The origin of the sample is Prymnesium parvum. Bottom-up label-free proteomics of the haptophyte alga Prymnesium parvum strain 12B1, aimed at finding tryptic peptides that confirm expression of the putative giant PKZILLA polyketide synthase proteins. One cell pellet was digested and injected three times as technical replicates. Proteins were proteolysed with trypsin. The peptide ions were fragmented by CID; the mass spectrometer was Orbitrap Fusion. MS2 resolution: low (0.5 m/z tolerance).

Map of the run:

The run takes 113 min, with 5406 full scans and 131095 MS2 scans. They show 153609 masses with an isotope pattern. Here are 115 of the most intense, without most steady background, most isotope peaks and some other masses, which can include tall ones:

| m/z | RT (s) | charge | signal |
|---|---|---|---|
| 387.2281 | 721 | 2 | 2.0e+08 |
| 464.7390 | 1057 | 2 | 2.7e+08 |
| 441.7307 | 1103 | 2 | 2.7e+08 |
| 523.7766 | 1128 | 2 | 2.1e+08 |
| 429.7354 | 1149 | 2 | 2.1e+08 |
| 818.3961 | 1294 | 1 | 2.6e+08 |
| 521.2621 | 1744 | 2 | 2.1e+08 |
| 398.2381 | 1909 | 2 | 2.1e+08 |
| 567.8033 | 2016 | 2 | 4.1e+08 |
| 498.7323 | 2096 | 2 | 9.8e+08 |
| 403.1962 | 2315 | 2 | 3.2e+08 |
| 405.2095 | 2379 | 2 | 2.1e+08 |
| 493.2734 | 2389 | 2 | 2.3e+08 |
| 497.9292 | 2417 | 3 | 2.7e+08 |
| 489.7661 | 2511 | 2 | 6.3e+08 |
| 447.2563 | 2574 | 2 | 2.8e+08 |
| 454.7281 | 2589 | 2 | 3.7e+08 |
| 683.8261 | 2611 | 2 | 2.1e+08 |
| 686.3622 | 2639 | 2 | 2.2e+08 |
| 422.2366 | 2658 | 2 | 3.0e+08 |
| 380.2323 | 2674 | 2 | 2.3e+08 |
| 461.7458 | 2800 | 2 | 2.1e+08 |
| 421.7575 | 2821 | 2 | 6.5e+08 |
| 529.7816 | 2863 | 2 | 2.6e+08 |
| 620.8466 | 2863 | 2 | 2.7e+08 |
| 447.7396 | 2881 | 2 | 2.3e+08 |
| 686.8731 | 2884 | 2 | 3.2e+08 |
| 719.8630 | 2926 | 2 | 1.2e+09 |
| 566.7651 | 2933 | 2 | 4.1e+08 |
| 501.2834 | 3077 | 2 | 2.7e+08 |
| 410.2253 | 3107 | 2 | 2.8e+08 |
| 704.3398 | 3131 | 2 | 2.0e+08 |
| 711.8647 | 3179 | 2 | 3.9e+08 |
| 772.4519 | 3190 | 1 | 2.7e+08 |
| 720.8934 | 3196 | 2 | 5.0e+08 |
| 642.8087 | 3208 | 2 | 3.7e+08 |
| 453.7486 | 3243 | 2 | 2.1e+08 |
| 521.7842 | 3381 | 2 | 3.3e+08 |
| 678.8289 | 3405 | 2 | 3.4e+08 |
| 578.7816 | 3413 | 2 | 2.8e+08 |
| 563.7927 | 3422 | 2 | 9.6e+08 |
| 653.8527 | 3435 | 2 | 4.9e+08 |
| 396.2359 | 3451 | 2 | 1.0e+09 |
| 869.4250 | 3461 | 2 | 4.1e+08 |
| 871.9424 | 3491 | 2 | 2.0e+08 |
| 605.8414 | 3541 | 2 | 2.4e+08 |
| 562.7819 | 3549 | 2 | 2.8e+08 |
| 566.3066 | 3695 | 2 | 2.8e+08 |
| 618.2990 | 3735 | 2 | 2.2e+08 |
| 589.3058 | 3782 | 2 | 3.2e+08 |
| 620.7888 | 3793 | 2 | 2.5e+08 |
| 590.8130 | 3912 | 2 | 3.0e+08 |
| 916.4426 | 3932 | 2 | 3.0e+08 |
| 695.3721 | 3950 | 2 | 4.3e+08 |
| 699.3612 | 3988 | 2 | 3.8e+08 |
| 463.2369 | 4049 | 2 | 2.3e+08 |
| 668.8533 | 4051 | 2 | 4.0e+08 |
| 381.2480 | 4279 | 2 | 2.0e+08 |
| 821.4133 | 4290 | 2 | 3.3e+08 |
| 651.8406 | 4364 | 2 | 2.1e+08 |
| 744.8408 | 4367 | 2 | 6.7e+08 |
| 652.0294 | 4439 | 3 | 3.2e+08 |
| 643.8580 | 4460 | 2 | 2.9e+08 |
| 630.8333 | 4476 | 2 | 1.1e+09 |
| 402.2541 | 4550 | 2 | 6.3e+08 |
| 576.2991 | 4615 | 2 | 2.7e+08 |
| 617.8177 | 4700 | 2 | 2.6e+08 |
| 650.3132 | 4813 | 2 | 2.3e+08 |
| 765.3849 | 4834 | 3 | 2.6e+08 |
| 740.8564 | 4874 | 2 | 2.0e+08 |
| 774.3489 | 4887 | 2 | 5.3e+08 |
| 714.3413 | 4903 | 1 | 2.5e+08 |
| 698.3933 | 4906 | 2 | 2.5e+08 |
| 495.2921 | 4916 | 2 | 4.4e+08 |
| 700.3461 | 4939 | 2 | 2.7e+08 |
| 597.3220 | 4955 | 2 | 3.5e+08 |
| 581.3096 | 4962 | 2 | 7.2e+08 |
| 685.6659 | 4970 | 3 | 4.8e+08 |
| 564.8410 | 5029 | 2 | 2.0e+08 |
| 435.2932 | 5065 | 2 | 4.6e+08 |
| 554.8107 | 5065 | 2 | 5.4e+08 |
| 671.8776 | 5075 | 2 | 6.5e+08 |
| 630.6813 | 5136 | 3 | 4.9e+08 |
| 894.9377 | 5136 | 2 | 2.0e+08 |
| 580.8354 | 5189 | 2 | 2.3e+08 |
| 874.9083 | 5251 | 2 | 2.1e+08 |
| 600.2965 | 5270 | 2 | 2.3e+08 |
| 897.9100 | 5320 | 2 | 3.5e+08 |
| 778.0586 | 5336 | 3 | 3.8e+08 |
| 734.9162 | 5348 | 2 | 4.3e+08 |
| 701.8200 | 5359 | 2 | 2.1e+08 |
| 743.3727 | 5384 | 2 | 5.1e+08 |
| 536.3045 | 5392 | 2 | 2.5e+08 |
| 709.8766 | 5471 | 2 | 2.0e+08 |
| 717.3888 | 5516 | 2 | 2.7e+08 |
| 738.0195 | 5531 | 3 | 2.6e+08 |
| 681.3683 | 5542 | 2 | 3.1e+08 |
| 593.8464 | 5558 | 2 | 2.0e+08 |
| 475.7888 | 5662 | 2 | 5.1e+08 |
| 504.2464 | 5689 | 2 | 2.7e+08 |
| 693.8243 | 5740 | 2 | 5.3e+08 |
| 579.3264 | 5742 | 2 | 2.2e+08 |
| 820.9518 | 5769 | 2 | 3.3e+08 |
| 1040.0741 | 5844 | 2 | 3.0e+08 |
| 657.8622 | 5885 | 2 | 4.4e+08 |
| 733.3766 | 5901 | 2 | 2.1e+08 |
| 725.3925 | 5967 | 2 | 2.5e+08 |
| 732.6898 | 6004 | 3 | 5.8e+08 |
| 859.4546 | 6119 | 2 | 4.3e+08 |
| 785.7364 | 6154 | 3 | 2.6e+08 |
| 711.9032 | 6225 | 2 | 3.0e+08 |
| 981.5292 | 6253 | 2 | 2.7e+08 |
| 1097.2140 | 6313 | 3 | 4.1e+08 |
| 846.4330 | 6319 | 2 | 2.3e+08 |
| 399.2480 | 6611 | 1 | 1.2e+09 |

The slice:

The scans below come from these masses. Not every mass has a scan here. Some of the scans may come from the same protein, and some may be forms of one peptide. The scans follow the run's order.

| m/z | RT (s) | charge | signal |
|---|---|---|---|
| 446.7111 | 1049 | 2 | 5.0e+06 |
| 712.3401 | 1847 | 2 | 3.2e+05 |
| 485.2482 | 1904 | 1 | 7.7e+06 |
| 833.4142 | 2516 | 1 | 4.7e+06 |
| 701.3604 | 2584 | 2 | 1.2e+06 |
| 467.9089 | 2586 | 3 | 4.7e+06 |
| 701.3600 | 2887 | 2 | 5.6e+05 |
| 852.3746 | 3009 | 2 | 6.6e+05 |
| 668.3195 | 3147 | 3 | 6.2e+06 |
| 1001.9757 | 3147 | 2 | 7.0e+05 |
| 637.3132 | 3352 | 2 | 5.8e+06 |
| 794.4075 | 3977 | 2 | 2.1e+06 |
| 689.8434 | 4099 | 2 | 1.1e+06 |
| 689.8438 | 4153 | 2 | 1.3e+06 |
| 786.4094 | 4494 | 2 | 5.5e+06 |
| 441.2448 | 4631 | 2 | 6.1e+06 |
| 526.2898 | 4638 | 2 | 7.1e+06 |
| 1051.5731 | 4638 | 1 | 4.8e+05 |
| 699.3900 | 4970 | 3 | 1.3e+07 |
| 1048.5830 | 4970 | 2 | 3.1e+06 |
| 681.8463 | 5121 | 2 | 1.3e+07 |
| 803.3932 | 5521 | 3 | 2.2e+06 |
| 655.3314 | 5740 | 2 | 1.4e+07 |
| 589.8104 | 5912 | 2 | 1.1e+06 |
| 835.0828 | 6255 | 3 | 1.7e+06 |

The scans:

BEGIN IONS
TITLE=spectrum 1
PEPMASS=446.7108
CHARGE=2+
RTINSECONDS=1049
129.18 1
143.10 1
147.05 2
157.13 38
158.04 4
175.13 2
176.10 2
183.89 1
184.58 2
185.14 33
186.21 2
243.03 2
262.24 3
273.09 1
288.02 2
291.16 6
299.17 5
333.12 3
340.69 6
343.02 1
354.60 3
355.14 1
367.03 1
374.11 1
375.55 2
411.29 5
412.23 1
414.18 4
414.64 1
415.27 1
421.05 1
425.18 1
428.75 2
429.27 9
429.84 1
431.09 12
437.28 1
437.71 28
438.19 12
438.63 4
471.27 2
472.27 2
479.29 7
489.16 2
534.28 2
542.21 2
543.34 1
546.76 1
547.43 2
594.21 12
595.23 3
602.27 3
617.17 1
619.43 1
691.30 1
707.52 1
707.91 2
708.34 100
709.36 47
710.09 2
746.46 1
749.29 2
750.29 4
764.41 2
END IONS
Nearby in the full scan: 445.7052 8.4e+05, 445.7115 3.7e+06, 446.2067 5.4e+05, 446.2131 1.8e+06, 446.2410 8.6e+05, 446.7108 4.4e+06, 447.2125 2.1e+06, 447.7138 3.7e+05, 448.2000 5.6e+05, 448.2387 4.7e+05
Possible peptides:
1) AINDGMGSK - 0.99
Source protein: Uncharacterized protein (AB1Y20_003908, A0AB34J558)
Assigned peaks: 708.34 [y7], 709.36 [y7 isotope], 157.13 [a2], 185.14 [b2], 437.71 [precursor-H2O^2+], 594.21 [y6], 479.29 [y5], 291.16 [y3], 411.29 [y8^2+], 299.17 [b3], 414.18 [b4], 354.60 [y7^2+], 602.27 [b6], 595.23 [y6 isotope], 471.27 [b5]

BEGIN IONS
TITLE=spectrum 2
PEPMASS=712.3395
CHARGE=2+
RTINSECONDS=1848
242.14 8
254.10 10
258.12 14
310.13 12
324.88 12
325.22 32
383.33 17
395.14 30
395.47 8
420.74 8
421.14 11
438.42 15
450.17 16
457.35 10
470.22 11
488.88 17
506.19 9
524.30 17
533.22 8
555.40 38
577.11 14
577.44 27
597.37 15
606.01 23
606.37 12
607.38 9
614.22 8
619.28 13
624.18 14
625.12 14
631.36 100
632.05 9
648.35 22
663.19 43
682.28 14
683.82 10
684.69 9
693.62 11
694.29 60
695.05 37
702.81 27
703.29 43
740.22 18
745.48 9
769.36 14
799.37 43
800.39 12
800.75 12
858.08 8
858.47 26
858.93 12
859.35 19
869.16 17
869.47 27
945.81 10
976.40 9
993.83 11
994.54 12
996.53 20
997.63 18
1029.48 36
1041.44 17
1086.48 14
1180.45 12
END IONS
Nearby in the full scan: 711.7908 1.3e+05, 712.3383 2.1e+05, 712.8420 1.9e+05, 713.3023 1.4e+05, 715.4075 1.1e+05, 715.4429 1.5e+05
Possible peptides:
1) ILRGDESEEGYR - 0.99
Source protein: Uncharacterized protein (AB1Y20_003908, A0AB34J558)
Assigned peaks: 703.29 [precursor-H2O^2+], 555.40 [b5], 1029.48 [b9], 395.14 [y3], 869.47 [y7], 740.22 [y6], 524.30 [y4], 1041.44 [y9], 383.33 [b3], 1086.48 [b10]

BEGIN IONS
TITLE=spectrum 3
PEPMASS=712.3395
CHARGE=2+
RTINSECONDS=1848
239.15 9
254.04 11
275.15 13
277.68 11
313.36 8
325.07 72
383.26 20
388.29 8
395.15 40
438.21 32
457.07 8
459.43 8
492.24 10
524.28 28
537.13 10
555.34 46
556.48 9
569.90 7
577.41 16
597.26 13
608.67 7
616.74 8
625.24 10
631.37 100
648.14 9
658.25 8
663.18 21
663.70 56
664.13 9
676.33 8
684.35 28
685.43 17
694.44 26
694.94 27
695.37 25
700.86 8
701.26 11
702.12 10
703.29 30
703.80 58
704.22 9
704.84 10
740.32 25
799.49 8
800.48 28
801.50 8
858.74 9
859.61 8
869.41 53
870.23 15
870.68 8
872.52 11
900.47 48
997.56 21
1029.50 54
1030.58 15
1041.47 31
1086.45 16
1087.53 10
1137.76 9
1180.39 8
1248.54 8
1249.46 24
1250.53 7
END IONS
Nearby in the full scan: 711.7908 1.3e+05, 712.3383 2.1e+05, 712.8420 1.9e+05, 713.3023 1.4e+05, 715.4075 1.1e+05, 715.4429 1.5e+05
Same precursor as scan 2 and at about the same time. The peaks in common include that scan's b5, b9, b10, y3, y4, y6, y7 and y9.
Possible peptides:
1) ILRGDESEEGYR - 0.99
Source protein: Uncharacterized protein (AB1Y20_003908, A0AB34J558)
Assigned peaks: 1029.50 [b9], 869.41 [y7], 900.47 [b8], 555.34 [b5], 395.15 [y3], 1041.47 [y9], 703.29 [precursor-H2O^2+], 684.35 [b6], 524.28 [y4], 740.32 [y6], 1249.46 [b11], 383.26 [b3], 1086.45 [b10], 870.23 [y7 isotope], 1030.58 [b9 isotope], 1087.53 [b10 isotope], 556.48 [b5 isotope], 1180.39 [y10-NH3], 1250.53 [b11 isotope]

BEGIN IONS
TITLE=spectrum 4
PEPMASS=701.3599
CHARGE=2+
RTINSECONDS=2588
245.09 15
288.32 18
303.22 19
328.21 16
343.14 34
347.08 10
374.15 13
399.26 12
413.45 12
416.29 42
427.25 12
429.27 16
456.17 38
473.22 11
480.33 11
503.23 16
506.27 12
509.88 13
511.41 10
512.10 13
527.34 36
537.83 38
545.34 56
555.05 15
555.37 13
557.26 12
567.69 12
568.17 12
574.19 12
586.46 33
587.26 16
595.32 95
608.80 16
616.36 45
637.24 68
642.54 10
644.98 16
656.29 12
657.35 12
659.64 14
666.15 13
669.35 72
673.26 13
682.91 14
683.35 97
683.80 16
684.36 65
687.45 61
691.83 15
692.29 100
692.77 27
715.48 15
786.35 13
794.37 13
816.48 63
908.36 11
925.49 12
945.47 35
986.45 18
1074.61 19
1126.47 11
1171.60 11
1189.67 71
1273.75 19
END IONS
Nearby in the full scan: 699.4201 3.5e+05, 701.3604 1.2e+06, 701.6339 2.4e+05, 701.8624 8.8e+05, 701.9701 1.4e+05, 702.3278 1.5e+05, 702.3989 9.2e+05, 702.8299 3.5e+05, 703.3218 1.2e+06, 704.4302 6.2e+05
Possible peptides:
1) IVDEEEAAELRK - 0.99
Source protein: Uncharacterized protein (AB1Y20_003908, A0AB34J558)
Assigned peaks: 692.29 [precursor-H2O^2+], 595.32 [y10^2+], 1189.67 [y10], 816.48 [y7], 687.45 [y6], 545.34 [y4], 616.36 [y5], 416.29 [y3], 537.83 [y9^2+], 527.34 [y4-H2O], 945.47 [y8], 586.46 [b5 or y10-H2O^2+], 1074.61 [y9], 303.22 [y2], 986.45 [b9], 328.21 [b3], 644.98 [y11^2+], 429.27 [a4], 715.48 [b6], 786.35 [b7], 399.26 [y3-NH3], 1171.60 [y10-H2O], 473.22 [y8^2+]

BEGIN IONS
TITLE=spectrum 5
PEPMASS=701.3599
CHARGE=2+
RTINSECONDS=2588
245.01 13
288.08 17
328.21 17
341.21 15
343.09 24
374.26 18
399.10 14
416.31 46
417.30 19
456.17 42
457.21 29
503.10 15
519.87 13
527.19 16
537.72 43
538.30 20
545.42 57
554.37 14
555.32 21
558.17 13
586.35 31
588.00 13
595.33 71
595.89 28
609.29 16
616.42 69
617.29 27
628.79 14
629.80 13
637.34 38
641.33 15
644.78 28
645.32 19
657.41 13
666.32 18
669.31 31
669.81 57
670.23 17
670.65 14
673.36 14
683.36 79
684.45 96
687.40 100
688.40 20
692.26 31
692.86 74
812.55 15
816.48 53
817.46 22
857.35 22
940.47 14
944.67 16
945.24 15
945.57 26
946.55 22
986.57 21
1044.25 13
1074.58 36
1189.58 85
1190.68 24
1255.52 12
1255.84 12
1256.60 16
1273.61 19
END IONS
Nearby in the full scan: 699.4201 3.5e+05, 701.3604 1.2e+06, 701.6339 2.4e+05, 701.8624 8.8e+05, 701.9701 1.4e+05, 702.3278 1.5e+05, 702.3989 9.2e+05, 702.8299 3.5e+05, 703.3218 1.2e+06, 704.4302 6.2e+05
Same precursor as scan 4 and at about the same time. The peaks in common include that scan's y6, y7, y8, y9, y9^2+, y10, y10^2+ and y11^2+.
Possible peptides:
1) IVDEEEAAELRK - 0.99
Source protein: Uncharacterized protein (AB1Y20_003908, A0AB34J558)
Assigned peaks: 687.40 [y6], 1189.58 [y10], 595.33 [y10^2+], 616.42 [y5], 545.42 [y4], 816.48 [y7], 416.31 [y3], 537.72 [y9^2+], 1074.58 [y9], 692.26 [precursor-H2O^2+], 586.35 [b5], 457.21 [b4], 644.78 [y11^2+], 617.29 [y5 isotope], 945.57 [y8], 1190.68 [y10 isotope], 817.46 [y7 isotope], 857.35 [b8], 986.57 [b9], 688.40 [y6 isotope], 328.21 [b3], 1255.52 [b11]

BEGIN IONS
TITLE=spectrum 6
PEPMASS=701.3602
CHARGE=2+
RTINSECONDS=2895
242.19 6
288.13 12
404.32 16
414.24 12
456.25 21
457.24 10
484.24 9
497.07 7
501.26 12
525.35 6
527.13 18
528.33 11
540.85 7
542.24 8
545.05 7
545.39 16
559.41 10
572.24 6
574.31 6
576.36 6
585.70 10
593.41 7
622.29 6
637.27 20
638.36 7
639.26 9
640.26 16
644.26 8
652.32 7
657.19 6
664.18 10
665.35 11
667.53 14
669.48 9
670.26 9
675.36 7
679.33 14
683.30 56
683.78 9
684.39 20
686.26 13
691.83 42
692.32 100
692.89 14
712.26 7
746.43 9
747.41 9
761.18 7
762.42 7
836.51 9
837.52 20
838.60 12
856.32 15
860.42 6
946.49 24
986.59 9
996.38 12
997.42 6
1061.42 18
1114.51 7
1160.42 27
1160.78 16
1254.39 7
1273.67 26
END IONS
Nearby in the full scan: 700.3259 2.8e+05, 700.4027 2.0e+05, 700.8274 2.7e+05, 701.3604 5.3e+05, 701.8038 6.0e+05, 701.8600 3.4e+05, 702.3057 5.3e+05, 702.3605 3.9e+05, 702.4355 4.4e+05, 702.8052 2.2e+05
Possible peptides:
1) KIVDEEEAAELR - 0.99
Source protein: Uncharacterized protein (AB1Y20_003908, A0AB34J558)
Assigned peaks: 692.32 [precursor-H2O^2+], 1160.42 [y10], 1273.67 [y11], 946.49 [y8], 456.25 [b4], 637.27 [y11^2+], 1061.42 [y9], 288.13 [y2], 559.41 [y5], 542.24 [y5-NH3], 1114.51 [b10], 242.19 [b2]

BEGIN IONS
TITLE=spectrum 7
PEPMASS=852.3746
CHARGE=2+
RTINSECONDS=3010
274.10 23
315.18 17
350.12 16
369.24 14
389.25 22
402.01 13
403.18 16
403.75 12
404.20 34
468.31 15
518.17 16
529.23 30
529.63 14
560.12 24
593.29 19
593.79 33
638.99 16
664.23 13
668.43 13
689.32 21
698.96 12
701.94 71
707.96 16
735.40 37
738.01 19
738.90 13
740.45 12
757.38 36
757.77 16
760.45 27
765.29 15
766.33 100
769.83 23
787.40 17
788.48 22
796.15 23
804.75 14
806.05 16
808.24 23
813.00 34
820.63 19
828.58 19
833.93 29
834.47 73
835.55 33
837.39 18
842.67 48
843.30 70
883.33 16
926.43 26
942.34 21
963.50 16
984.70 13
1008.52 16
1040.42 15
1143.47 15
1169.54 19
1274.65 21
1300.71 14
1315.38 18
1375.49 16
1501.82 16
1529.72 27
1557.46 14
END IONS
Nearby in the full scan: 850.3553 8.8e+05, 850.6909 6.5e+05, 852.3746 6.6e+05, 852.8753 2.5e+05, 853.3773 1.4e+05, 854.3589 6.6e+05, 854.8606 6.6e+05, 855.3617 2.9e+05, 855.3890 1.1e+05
Possible peptides:
1) GDESEEGYRYETLR - 0.99
Source protein: Uncharacterized protein (AB1Y20_003908, A0AB34J558)
Assigned peaks: 766.33 [y12^2+], 701.94 [y11^2+], 843.30 [precursor-H2O^2+], 593.79 [y9^2+ or b10^2+], 529.23 [y8^2+], 1529.72 [b13], 274.10 [a3], 389.25 [y3 or b4], 1169.54 [b10-NH3 or y9-NH3], 837.39 [y6], 518.17 [b5 or y4]

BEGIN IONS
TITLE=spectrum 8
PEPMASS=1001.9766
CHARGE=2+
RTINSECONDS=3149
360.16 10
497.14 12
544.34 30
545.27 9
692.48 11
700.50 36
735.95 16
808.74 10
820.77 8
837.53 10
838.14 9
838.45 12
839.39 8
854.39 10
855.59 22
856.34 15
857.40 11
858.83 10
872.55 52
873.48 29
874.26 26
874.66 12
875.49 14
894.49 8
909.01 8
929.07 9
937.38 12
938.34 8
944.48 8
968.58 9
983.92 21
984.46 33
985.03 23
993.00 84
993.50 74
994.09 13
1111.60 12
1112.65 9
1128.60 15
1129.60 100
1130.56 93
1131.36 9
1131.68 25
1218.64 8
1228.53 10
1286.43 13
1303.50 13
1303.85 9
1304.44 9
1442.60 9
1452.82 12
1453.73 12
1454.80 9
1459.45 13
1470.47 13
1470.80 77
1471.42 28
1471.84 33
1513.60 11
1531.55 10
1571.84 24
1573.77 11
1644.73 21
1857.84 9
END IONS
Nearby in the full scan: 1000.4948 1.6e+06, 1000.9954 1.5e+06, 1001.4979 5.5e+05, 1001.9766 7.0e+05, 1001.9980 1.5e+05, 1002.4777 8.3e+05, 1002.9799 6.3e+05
Possible peptides:
1) ESGASTPEDEKGDLNINVK - 0.90
Source protein: Uncharacterized protein (AB1Y20_003908, A0AB34J558)
Assigned peaks: 1129.60 [y10], 993.00 [precursor-H2O^2+], 1470.80 [y13], 872.55 [y8], 700.50 [y6], 873.48 [y8 isotope], 1571.84 [y14], 855.59 [y8-NH3], 735.95 [y13^2+], 1303.50 [b13], 1453.73 [y13-NH3], 1452.82 [y13-H2O], 1513.60 [b15-NH3], 360.16 [y3], 1454.80 [y13-NH3 isotope]

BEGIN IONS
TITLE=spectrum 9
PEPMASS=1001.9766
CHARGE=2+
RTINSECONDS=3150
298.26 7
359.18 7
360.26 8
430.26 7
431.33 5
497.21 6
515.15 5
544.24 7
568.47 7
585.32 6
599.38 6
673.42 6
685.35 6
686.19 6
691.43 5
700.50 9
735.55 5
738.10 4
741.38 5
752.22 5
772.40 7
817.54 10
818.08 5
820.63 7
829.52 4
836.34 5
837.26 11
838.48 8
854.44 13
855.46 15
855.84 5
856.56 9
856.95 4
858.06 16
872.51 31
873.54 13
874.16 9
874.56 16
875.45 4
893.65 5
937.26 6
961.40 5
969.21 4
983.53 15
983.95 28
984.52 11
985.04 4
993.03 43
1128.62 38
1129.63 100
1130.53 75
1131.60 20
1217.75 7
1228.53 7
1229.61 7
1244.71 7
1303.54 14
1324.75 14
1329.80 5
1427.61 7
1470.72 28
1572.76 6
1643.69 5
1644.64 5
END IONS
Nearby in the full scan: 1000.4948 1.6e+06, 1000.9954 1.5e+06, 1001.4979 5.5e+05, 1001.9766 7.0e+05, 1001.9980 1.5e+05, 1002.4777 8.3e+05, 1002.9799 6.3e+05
Same precursor as scan 8 and at about the same time. Recurring here: that scan's b13, y3, y6, y8, y10 and y13.
Possible peptides:
1) ESGASTPEDEKGDLNINVK - 0.99
Source protein: Uncharacterized protein (AB1Y20_003908, A0AB34J558)
Assigned peaks: 1129.63 [y10], 1130.53 [y10 isotope], 993.03 [precursor-H2O^2+], 872.51 [y8], 1470.72 [y13], 874.56 [b9], 855.46 [y8-NH3], 983.53 [y9-NH3], 1303.54 [b13], 854.44 [y8-H2O], 873.54 [y8 isotope], 700.50 [y6], 360.26 [y3], 1244.71 [y11], 1644.64 [b16 isotope], 1643.69 [b16], 515.15 [b6-H2O], 741.38 [b8-H2O], 875.45 [b9 isotope]

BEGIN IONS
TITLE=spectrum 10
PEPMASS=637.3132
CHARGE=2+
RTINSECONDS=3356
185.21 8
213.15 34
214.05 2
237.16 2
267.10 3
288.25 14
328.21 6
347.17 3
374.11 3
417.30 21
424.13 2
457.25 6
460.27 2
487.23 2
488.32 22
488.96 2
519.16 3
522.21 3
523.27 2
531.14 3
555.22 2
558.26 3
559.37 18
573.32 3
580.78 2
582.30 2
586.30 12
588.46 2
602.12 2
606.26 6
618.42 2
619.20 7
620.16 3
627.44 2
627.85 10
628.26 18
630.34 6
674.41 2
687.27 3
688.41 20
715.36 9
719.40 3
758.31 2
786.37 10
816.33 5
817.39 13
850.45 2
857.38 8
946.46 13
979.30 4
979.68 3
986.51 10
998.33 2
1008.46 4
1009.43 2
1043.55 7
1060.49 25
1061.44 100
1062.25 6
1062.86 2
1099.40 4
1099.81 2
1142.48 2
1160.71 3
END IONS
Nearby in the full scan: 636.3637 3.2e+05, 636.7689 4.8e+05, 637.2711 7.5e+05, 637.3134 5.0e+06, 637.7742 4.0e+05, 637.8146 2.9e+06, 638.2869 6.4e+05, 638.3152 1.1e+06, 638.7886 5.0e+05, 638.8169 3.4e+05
Relative to scan 4, this peptide measures about 128.09 Da lighter. The peaks in common include scan 4's b3, b6, b7 and b9. Shifted by that mass: scan 4's y3 to 288.25 (y2 here), y4 to 417.30 (y3 here), y5 to 488.32 (y4 here), y6 to 559.37 (y5 here), y7 to 688.41 (y6 here).
Possible peptides:
1) IVDEEEAAELR - 0.99
Source protein: Uncharacterized protein (AB1Y20_003908, A0AB34J558)
Assigned peaks: 1061.44 [y9], 213.15 [b2], 488.32 [y4], 417.30 [y3], 688.41 [y6], 628.26 [precursor-H2O^2+], 559.37 [y5], 288.25 [y2], 946.46 [y8], 817.39 [y7], 586.30 [b5], 986.51 [b9], 786.37 [b7], 715.36 [b6], 857.38 [b8], 185.21 [a2], 1043.55 [y9-H2O], 457.25 [b4], 328.21 [b3], 1062.25 [y9 isotope], 1099.40 [b10], 1160.71 [y10], 558.26 [a5], 580.78 [y10^2+]

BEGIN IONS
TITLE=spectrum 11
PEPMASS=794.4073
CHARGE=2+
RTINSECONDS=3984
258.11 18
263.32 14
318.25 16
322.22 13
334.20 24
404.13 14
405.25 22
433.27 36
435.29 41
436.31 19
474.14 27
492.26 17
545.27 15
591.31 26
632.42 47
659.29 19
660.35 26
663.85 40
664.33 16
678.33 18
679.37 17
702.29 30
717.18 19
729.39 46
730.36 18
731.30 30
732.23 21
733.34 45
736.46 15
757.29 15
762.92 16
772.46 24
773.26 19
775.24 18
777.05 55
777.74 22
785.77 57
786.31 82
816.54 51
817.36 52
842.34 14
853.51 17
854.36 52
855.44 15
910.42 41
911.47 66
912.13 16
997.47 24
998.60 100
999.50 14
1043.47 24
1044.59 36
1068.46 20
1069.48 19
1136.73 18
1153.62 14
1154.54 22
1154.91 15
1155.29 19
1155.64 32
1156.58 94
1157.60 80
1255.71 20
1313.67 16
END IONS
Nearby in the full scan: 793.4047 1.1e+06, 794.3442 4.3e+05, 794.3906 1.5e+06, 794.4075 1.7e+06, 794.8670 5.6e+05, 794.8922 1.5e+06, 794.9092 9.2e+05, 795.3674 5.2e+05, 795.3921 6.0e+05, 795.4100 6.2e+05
Possible peptides:
1) M(+15.99)QGVLNLSPSQVGNK - 0.99
Source protein: Uncharacterized protein (AB1Y20_003908, A0AB34J558)
Assigned peaks: 1156.58 [y11], 786.31 [precursor-NH3^2+], 1157.60 [y11 isotope], 785.77 [precursor-H2O^2+], 816.54 [y8], 632.42 [y6], 729.39 [y7], 772.46 [b7], 1043.47 [b10 or y10], 1154.54 [b11-NH3], 1255.71 [y12], 659.29 [b6], 730.36 [y7 isotope], 258.11 [b2-H2O], 318.25 [y3], 545.27 [b5 or y5], 1153.62 [b11-H2O], 842.34 [b8-NH3], 404.13 [a4]

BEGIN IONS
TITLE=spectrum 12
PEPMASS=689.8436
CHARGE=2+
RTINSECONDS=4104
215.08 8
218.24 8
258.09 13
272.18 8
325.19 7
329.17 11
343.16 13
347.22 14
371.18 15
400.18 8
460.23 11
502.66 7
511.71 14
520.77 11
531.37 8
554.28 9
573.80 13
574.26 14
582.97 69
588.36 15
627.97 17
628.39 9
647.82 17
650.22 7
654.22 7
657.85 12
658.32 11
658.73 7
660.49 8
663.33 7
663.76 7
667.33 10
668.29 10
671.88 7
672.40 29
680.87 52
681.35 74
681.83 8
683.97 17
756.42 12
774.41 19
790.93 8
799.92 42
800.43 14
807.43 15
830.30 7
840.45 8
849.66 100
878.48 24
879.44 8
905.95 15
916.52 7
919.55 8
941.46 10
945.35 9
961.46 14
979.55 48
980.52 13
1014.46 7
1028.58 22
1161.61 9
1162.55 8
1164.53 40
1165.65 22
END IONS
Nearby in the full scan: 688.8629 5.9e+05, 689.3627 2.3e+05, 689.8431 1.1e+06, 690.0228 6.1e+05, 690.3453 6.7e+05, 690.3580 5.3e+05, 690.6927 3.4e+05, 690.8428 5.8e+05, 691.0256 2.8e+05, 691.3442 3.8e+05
Possible peptides:
1) TLGQTAM(+15.99)EALEAK - 0.99
Source protein: Uncharacterized protein (AB1Y20_003908, A0AB34J558)
Assigned peaks: 582.97 [y11^2+], 680.87 [precursor-H2O^2+], 979.55 [y9], 1164.53 [y11], 878.48 [y8], 1165.65 [y11 isotope], 807.43 [y7], 347.22 [y3], 961.46 [y9-H2O], 980.52 [y9 isotope], 329.17 [y3-H2O], 460.23 [y4], 1161.61 [b11], 554.28 [b6-H2O or y10^2+], 531.37 [y5], 400.18 [b4], 272.18 [b3], 215.08 [b2], 879.44 [y8 isotope], 660.49 [y6], 919.55 [b9], 1162.55 [b11 isotope], 218.24 [y2], 830.30 [b8-H2O], 1014.46 [b10-H2O]

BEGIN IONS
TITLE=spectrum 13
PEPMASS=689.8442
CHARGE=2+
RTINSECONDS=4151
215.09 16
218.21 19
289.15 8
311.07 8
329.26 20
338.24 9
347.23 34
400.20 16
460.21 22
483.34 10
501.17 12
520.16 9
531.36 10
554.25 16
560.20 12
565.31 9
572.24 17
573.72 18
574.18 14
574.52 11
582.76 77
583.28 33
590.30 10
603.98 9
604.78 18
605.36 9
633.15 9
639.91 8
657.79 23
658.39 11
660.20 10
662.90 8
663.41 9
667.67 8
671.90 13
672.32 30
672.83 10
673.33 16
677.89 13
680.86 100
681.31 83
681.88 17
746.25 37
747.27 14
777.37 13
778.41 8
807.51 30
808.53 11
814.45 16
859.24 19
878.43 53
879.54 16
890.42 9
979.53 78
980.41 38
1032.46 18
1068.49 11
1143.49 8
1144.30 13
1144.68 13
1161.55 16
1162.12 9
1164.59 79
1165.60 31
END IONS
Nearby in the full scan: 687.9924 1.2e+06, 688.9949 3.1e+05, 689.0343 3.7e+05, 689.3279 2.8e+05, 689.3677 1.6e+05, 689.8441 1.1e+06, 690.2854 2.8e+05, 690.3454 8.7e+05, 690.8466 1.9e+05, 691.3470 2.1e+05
Same precursor as scan 12. Recurring here: scan 12's y3, y4, y5, y7, y8, y9, y11 and y11^2+.
Possible peptides:
1) TLGQTAM(+15.99)EALEAK - 0.99
Source protein: Uncharacterized protein (AB1Y20_003908, A0AB34J558)
Assigned peaks: 680.86 [precursor-H2O^2+], 1164.59 [y11], 979.53 [y9], 582.76 [y11^2+], 878.43 [y8], 980.41 [y9 isotope], 347.23 [y3], 1165.60 [y11 isotope], 807.51 [y7], 460.21 [y4], 218.21 [y2], 1032.46 [b10], 572.24 [b6], 400.20 [b4], 879.54 [y8 isotope], 554.25 [y10^2+ or b6-H2O], 1161.55 [b11], 215.09 [b2], 501.17 [b5], 808.53 [y7 isotope], 531.36 [y5], 483.34 [b5-H2O], 1143.49 [b11-H2O]

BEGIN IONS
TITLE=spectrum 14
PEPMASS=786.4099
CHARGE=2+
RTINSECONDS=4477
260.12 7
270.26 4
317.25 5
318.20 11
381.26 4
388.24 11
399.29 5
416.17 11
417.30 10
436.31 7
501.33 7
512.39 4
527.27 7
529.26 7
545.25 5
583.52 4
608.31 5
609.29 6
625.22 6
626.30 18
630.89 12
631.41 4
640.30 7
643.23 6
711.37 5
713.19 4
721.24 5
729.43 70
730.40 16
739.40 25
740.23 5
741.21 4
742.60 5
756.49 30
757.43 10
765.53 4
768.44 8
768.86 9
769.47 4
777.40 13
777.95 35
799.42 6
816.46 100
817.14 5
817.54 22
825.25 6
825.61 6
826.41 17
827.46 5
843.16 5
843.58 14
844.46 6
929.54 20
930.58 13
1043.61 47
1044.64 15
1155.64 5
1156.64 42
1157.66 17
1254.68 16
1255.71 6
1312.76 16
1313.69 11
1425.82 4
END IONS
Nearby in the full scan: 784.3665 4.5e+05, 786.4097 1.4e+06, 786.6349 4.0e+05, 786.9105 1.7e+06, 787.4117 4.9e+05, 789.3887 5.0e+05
Relative to scan 11, the neutral mass is about 15.99 Da lighter. The peaks in common include that scan's y3, y7, y8 and y11. Shifted by that mass: scan 11's b6 to 643.23, b7 to 756.49.
Possible peptides:
1) MQGVLNLSPSQVGNK - 0.99
Source protein: Uncharacterized protein (AB1Y20_003908, A0AB34J558)
Assigned peaks: 816.46 [y8], 729.43 [y7], 1043.61 [y10], 1156.64 [y11], 756.49 [b7], 739.40 [b7-NH3], 929.54 [y9], 626.30 [b6-NH3], 1157.66 [y11 isotope], 826.41 [b8-NH3], 1312.76 [y13], 1254.68 [b12], 730.40 [y7 isotope], 1044.64 [y10 isotope], 843.58 [b8], 930.58 [y9 isotope], 777.40 [precursor-H2O^2+], 416.17 [b4], 318.20 [y3], 1313.69 [y13 isotope], 388.24 [a4], 417.30 [y4], 757.43 [b7 isotope], 529.26 [b5], 527.27 [y5-H2O], 501.33 [a5], 260.12 [b2], 643.23 [b6], 844.46 [b8 isotope], 799.42 [y8-NH3], 625.22 [b6-H2O], 825.61 [b8-H2O], 545.25 [y5], 740.23 [b7-NH3 isotope], 827.46 [b8-NH3 isotope], 317.25 [b3], 711.37 [y7-H2O], 1155.64 [b11], 512.39 [b5-NH3], 1425.82 [b14]

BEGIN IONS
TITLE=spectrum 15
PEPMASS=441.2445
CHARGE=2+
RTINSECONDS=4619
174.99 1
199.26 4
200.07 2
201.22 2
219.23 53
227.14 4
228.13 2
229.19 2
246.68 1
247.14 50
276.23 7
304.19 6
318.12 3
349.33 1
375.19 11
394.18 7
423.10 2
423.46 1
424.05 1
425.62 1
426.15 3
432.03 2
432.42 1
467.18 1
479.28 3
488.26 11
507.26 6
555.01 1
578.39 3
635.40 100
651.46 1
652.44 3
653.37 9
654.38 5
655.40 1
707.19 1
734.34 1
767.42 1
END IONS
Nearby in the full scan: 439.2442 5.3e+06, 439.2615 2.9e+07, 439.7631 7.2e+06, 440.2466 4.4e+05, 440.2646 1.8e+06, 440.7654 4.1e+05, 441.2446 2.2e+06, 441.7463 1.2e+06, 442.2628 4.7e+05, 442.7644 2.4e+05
Possible peptides:
1) FVFLAER - 0.99
Source protein: Uncharacterized protein (AB1Y20_003908, A0AB34J558)
Assigned peaks: 635.40 [y5], 219.23 [a2], 247.14 [b2], 488.26 [y4], 375.19 [y3], 394.18 [b3], 304.19 [y2], 507.26 [b4], 578.39 [b5], 318.12 [y5^2+], 479.28 [a4], 229.19 [b2-H2O]

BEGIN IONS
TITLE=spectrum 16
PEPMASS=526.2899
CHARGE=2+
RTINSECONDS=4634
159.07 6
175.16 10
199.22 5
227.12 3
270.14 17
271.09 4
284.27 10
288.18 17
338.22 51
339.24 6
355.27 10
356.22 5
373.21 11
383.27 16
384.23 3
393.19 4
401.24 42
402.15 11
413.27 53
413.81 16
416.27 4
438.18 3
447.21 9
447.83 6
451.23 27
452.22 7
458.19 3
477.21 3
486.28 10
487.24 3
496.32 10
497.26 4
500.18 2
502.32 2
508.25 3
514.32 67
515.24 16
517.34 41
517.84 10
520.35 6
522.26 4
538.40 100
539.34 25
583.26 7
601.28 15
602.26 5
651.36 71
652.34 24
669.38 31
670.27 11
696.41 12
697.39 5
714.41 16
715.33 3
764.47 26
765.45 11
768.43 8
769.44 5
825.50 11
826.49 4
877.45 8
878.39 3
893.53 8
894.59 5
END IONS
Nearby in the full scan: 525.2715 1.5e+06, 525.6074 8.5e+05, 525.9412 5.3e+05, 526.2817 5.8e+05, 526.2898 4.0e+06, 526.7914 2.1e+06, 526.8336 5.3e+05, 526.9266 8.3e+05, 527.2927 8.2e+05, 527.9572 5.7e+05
Possible peptides:
1) ASEILSLYR - 0.99
Source protein: Uncharacterized protein (AB1Y20_003908, A0AB34J558)
Assigned peaks: 538.40 [y4], 651.36 [y5], 514.32 [b5], 338.22 [y2], 401.24 [b4], 517.34 [precursor-H2O^2+], 451.23 [y3], 764.47 [y6], 539.34 [y4 isotope], 652.34 [y5 isotope], 270.14 [b3-H2O], 288.18 [b3], 515.24 [b5 isotope], 714.41 [b7], 601.28 [b6], 696.41 [b7-H2O], 373.21 [a4], 765.45 [y6 isotope], 402.15 [b4 isotope], 175.16 [y1], 496.32 [b5-H2O], 486.28 [a5], 447.21 [y7^2+], 893.53 [y7], 877.45 [b8], 452.22 [y3 isotope], 583.26 [b6-H2O], 520.35 [y4-H2O], 159.07 [b2], 894.59 [y7 isotope], 602.26 [b6 isotope], 697.39 [b7-H2O isotope], 497.26 [b5-H2O isotope], 715.33 [b7 isotope], 878.39 [b8 isotope]

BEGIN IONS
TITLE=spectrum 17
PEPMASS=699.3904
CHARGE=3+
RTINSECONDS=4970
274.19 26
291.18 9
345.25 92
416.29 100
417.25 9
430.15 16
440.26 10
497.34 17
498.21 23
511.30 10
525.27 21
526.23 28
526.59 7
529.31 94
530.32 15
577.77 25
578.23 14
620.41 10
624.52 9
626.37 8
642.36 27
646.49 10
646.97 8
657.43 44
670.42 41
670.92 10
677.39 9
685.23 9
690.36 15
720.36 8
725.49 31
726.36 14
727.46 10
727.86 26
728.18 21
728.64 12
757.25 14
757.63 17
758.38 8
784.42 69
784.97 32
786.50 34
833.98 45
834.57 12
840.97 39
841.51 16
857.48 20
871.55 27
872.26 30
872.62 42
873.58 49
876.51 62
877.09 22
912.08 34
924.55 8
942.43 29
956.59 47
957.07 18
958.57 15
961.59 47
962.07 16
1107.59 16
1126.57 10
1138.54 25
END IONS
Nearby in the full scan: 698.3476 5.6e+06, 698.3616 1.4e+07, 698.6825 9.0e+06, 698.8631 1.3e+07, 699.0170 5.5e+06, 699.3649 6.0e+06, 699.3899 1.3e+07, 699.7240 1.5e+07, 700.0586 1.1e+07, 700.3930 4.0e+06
Possible peptides:
1) AISSAVLDGKPVTAEQLAAVR - 0.99
Source protein: Uncharacterized protein (AB1Y20_003908, A0AB34J558)
Assigned peaks: 416.29 [y4], 529.31 [y5 or b6], 345.25 [y3], 784.42 [y15^2+ or b16^2+], 876.51 [b18^2+], 961.59 [b20^2+], 956.59 [y19^2+], 833.98 [y16^2+], 657.43 [y6], 670.42 [y13^2+], 840.97 [b17^2+], 912.08 [b19^2+], 786.50 [y7], 642.36 [b7], 274.19 [y2], 727.86 [y14^2+], 577.77 [y11^2+], 857.48 [y8], 430.15 [b5], 958.57 [y9], 620.41 [b13^2+], 417.25 [y4 isotope], 646.97 [b14-H2O^2+], 924.55 [b10-H2O], 720.36 [b15^2+]

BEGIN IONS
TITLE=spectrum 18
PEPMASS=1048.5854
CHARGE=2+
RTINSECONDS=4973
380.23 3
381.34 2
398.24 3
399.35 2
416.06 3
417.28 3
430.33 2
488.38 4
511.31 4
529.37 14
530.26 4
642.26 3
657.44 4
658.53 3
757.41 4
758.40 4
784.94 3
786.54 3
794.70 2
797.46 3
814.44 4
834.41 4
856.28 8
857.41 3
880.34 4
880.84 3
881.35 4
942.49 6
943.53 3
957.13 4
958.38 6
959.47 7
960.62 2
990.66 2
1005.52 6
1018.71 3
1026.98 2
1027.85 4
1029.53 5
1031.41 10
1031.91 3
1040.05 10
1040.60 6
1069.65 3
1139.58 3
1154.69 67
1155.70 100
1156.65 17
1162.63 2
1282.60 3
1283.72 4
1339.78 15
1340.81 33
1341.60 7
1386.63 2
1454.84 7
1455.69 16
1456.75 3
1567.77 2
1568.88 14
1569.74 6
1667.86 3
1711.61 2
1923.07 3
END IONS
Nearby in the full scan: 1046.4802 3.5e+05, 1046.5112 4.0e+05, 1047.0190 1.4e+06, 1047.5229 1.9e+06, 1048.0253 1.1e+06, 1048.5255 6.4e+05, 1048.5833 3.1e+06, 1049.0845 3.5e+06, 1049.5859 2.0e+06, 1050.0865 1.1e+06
Possible peptides:
1) AISSAVLDGKPVTAEQLAAVR - 0.99
Source protein: Uncharacterized protein (AB1Y20_003908, A0AB34J558)
Assigned peaks: 1154.69 [y11], 1339.78 [y13], 529.37 [b6 or y5], 1454.84 [y14], 942.49 [b10], 1040.60 [y10-NH3], 657.44 [y6], 757.41 [b8], 814.44 [b9], 943.53 [b10 isotope], 797.46 [b9-NH3], 398.24 [y4-H2O], 430.33 [b5]

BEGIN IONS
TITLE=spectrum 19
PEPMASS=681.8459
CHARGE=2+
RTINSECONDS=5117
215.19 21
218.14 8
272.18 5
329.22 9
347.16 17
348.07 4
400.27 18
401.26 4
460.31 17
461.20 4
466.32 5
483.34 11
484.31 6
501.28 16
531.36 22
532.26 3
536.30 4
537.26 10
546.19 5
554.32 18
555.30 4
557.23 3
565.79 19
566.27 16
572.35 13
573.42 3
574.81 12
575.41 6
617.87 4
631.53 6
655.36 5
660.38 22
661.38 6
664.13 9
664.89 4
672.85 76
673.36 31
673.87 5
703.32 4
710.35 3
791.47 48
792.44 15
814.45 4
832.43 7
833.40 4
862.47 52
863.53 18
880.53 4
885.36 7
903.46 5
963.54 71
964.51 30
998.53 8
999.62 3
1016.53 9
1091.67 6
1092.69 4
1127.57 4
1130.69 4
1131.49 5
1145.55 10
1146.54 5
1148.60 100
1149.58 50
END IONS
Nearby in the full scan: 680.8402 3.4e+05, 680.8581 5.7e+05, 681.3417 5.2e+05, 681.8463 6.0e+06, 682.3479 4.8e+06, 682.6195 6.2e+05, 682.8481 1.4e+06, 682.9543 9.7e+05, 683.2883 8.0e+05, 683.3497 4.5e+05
Relative to scan 12, this peptide measures about 16.00 Da lighter. The peaks in common include scan 12's b2, b3, b4, y2, y3, y4, y5 and y6. Shifted by that mass: that scan's b9 to 903.46, b11 to 1145.55, y7 to 791.47, y8 to 862.47, y9 to 963.54.
Possible peptides:
1) TLGQTAMEALEAK - 0.99
Source protein: Uncharacterized protein (AB1Y20_003908, A0AB34J558)
Assigned peaks: 1148.60 [y11], 672.85 [precursor-H2O^2+], 963.54 [y9], 862.47 [y8], 1149.58 [y11 isotope], 791.47 [y7], 964.51 [y9 isotope], 660.38 [y6], 531.36 [y5], 215.19 [b2], 565.79 [y11-H2O^2+], 400.27 [b4], 863.53 [y8 isotope], 554.32 [b6-H2O], 347.16 [y3], 460.31 [y4], 501.28 [b5], 792.44 [y7 isotope], 572.35 [b6], 574.81 [y11^2+], 483.34 [b5-H2O], 537.26 [y10-H2O^2+], 1145.55 [b11], 329.22 [y3-H2O], 1016.53 [b10], 218.14 [y2], 998.53 [b10-H2O], 832.43 [b8], 885.36 [b9-H2O], 661.38 [y6 isotope], 1091.67 [y10], 631.53 [y12^2+], 903.46 [b9], 272.18 [b3], 1131.49 [y11-NH3], 1146.54 [b11 isotope], 703.32 [b7], 833.40 [b8 isotope], 1127.57 [b11-H2O], 461.20 [y4 isotope], 401.26 [b4 isotope], 814.45 [b8-H2O], 1092.69 [y10 isotope], 1130.69 [y11-H2O], 573.42 [b6 isotope], 532.26 [y5 isotope]

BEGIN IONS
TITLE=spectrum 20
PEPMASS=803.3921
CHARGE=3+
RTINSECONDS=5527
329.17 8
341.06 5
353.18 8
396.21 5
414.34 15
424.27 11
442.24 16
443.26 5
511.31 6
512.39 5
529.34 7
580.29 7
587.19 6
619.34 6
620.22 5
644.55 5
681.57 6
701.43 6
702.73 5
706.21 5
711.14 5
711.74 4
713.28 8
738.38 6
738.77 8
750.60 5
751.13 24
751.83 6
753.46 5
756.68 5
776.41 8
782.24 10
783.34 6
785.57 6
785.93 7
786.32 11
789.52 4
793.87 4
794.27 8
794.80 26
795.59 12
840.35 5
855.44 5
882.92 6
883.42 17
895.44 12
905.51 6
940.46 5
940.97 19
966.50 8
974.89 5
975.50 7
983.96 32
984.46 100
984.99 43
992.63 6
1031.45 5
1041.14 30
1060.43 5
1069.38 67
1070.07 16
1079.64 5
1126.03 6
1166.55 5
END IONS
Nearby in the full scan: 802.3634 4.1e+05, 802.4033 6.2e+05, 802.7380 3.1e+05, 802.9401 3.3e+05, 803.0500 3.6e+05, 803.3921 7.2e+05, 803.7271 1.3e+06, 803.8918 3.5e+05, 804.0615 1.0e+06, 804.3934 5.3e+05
Possible peptides:
1) ASLGISDSTASAMHLATLTTC(+57.02)ATK - 0.99
Source protein: Uncharacterized protein (AB1Y20_003908, A0AB34J558)
Assigned peaks: 984.46 [y19^2+], 1069.38 [y21^2+], 883.42 [y17^2+], 442.24 [b5], 414.34 [a5], 895.44 [y8], 424.27 [b5-H2O], 329.17 [b4], 794.27 [y7], 966.50 [y9], 776.41 [y7-H2O], 529.34 [b6], 580.29 [y5], 511.31 [b6-H2O], 1079.64 [y10], 940.46 [y18^2+], 753.46 [y14^2+], 443.26 [b5 isotope]

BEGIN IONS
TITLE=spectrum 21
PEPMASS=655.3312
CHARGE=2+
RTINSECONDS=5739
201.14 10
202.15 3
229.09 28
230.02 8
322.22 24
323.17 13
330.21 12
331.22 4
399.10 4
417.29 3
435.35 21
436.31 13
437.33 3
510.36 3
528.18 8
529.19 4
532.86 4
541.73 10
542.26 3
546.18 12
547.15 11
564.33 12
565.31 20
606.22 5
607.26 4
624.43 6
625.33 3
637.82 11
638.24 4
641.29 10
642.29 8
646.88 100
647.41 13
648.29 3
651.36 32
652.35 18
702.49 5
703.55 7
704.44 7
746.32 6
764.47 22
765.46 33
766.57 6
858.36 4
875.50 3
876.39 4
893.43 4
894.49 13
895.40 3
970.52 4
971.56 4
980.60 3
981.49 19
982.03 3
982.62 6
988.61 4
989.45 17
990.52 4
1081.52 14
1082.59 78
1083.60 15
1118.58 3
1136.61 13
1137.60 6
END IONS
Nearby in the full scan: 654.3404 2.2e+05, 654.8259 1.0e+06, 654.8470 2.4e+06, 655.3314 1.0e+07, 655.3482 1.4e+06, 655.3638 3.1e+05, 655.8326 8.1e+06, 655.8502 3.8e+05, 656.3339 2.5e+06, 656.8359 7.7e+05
Possible peptides:
1) VETSELSELFR - 0.99
Source protein: Uncharacterized protein (AB1Y20_003908, A0AB34J558)
Assigned peaks: 651.36 [y5], 229.09 [b2], 322.22 [y2], 764.47 [y6], 435.35 [y3], 1081.52 [y9], 564.33 [y4], 330.21 [b3], 546.18 [b5], 201.14 [a2], 641.29 [b6-H2O], 528.18 [b5-H2O], 746.32 [b7], 988.61 [b9], 893.43 [y7], 876.39 [y7-NH3], 399.10 [b4-H2O], 970.52 [b9-H2O], 529.19 [b5-H2O isotope], 980.60 [y8]

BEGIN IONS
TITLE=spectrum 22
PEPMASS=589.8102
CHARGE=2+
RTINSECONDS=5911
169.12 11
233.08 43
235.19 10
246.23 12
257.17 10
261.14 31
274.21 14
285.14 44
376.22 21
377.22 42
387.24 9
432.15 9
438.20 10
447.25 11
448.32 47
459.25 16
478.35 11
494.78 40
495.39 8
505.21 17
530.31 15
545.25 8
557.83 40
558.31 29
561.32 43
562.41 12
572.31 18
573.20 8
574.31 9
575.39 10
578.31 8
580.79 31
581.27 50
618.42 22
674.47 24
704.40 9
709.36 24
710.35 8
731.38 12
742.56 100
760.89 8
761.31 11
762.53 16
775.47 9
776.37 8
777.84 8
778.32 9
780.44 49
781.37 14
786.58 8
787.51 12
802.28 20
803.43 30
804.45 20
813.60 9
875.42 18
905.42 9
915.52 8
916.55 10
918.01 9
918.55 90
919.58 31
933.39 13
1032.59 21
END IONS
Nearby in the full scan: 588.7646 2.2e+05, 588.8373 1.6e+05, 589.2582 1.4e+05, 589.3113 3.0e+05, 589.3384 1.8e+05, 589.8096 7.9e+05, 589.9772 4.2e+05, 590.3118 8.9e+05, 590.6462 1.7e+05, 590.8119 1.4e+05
Possible peptides:
1) M(+15.99)LDEILAMVK - 0.99
Source protein: Uncharacterized protein (AB1Y20_003908, A0AB34J558)
Assigned peaks: 918.55 [y8], 581.27 [precursor-H2O^2+], 448.32 [y4], 561.32 [y5], 233.08 [a2], 377.22 [y3], 919.58 [y8 isotope], 261.14 [b2], 803.43 [y7], 674.47 [y6], 618.42 [b5], 376.22 [b3], 1032.59 [b9], 505.21 [b4], 933.39 [b8], 731.38 [b6], 246.23 [y2], 562.41 [y5 isotope], 915.52 [b8-H2O], 786.58 [y7-NH3]

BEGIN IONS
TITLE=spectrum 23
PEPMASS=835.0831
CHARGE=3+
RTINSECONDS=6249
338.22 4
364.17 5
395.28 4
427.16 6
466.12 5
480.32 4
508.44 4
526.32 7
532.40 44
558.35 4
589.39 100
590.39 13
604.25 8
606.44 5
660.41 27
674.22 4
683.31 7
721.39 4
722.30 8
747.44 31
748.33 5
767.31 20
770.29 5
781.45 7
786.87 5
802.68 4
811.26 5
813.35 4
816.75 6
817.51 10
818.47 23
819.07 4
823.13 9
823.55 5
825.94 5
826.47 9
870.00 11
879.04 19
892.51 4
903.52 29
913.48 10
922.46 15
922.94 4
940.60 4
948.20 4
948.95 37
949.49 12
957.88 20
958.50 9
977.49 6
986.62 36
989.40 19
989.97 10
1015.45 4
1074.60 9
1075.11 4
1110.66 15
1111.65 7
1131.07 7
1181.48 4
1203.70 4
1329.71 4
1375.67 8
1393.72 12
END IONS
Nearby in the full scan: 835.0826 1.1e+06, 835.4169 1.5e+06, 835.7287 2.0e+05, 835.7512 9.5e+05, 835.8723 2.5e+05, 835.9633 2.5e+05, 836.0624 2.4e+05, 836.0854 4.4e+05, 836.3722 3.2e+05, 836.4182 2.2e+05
Possible peptides:
1) ELLGISEEQAHSVYEASAGPIFR - 0.99
Source protein: Uncharacterized protein (AB1Y20_003908, A0AB34J558)
Assigned peaks: 589.39 [y5], 532.40 [y4], 948.95 [b18-H2O^2+], 986.62 [b19^2+], 747.44 [y7], 660.41 [y6], 818.47 [y8], 957.88 [b18^2+], 989.40 [y18^2+], 879.04 [b16^2+], 1110.66 [y10], 922.46 [b17^2+], 590.39 [y5 isotope], 1393.72 [b13], 870.00 [b16-H2O^2+], 913.48 [b17-H2O^2+], 1074.60 [y20^2+], 1375.67 [b13-H2O], 604.25 [b11^2+], 1111.65 [y10 isotope], 526.32 [b5], 1131.07 [y21^2+], 977.49 [b19-H2O^2+], 748.33 [y7 isotope], 395.28 [b4-H2O], 338.22 [b3-H2O], 508.44 [b5-H2O]

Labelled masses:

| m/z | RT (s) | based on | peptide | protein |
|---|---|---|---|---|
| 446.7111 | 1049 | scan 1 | AINDGMGSK | Uncharacterized protein (A0AB34J558) |
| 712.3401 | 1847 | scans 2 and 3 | ILRGDESEEGYR | Uncharacterized protein (A0AB34J558) |
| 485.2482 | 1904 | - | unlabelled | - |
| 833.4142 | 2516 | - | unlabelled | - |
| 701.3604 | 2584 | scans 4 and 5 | IVDEEEAAELRK | Uncharacterized protein (A0AB34J558) |
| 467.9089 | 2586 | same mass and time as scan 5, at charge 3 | IVDEEEAAELRK | Uncharacterized protein (A0AB34J558) |
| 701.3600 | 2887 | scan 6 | KIVDEEEAAELR | Uncharacterized protein (A0AB34J558) |
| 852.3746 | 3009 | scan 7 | GDESEEGYRYETLR | Uncharacterized protein (A0AB34J558) |
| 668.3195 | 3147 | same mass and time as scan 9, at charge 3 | ESGASTPEDEKGDLNINVK | Uncharacterized protein (A0AB34J558) |
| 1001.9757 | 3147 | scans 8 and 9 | ESGASTPEDEKGDLNINVK | Uncharacterized protein (A0AB34J558) |
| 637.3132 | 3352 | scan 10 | IVDEEEAAELR | Uncharacterized protein (A0AB34J558) |
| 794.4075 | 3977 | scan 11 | M(+15.99)QGVLNLSPSQVGNK | Uncharacterized protein (A0AB34J558) |
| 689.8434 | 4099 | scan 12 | TLGQTAM(+15.99)EALEAK | Uncharacterized protein (A0AB34J558) |
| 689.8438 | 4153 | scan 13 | TLGQTAM(+15.99)EALEAK | Uncharacterized protein (A0AB34J558) |
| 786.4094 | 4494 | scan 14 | MQGVLNLSPSQVGNK | Uncharacterized protein (A0AB34J558) |
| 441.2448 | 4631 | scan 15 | FVFLAER | Uncharacterized protein (A0AB34J558) |
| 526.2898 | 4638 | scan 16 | ASEILSLYR | Uncharacterized protein (A0AB34J558) |
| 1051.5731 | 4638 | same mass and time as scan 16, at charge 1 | ASEILSLYR | Uncharacterized protein (A0AB34J558) |
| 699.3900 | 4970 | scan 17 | AISSAVLDGKPVTAEQLAAVR | Uncharacterized protein (A0AB34J558) |
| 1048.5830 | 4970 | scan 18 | AISSAVLDGKPVTAEQLAAVR | Uncharacterized protein (A0AB34J558) |
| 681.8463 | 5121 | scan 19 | TLGQTAMEALEAK | Uncharacterized protein (A0AB34J558) |
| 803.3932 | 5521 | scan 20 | ASLGISDSTASAMHLATLTTC(+57.02)ATK | Uncharacterized protein (A0AB34J558) |
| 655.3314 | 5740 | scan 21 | VETSELSELFR | Uncharacterized protein (A0AB34J558) |
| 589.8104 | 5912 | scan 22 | M(+15.99)LDEILAMVK | Uncharacterized protein (A0AB34J558) |
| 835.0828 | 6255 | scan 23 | ELLGISEEQAHSVYEASAGPIFR | Uncharacterized protein (A0AB34J558) |

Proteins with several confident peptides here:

- Scans 1, 2, 3, 4, 5, 6, 7, 8, 9, 10, 11, 12, 13, 14, 15, 16, 17, 18, 19, 20, 21, 22 and 23: 16 peptides of Uncharacterized protein (AB1Y20_003908, A0AB34J558). These scans cover residues 185-210, 241-264, 292-336, 500-508, 533-555, 561-569, 608-620, 694-706, 717-735 and 740-749 of its 1054 residues.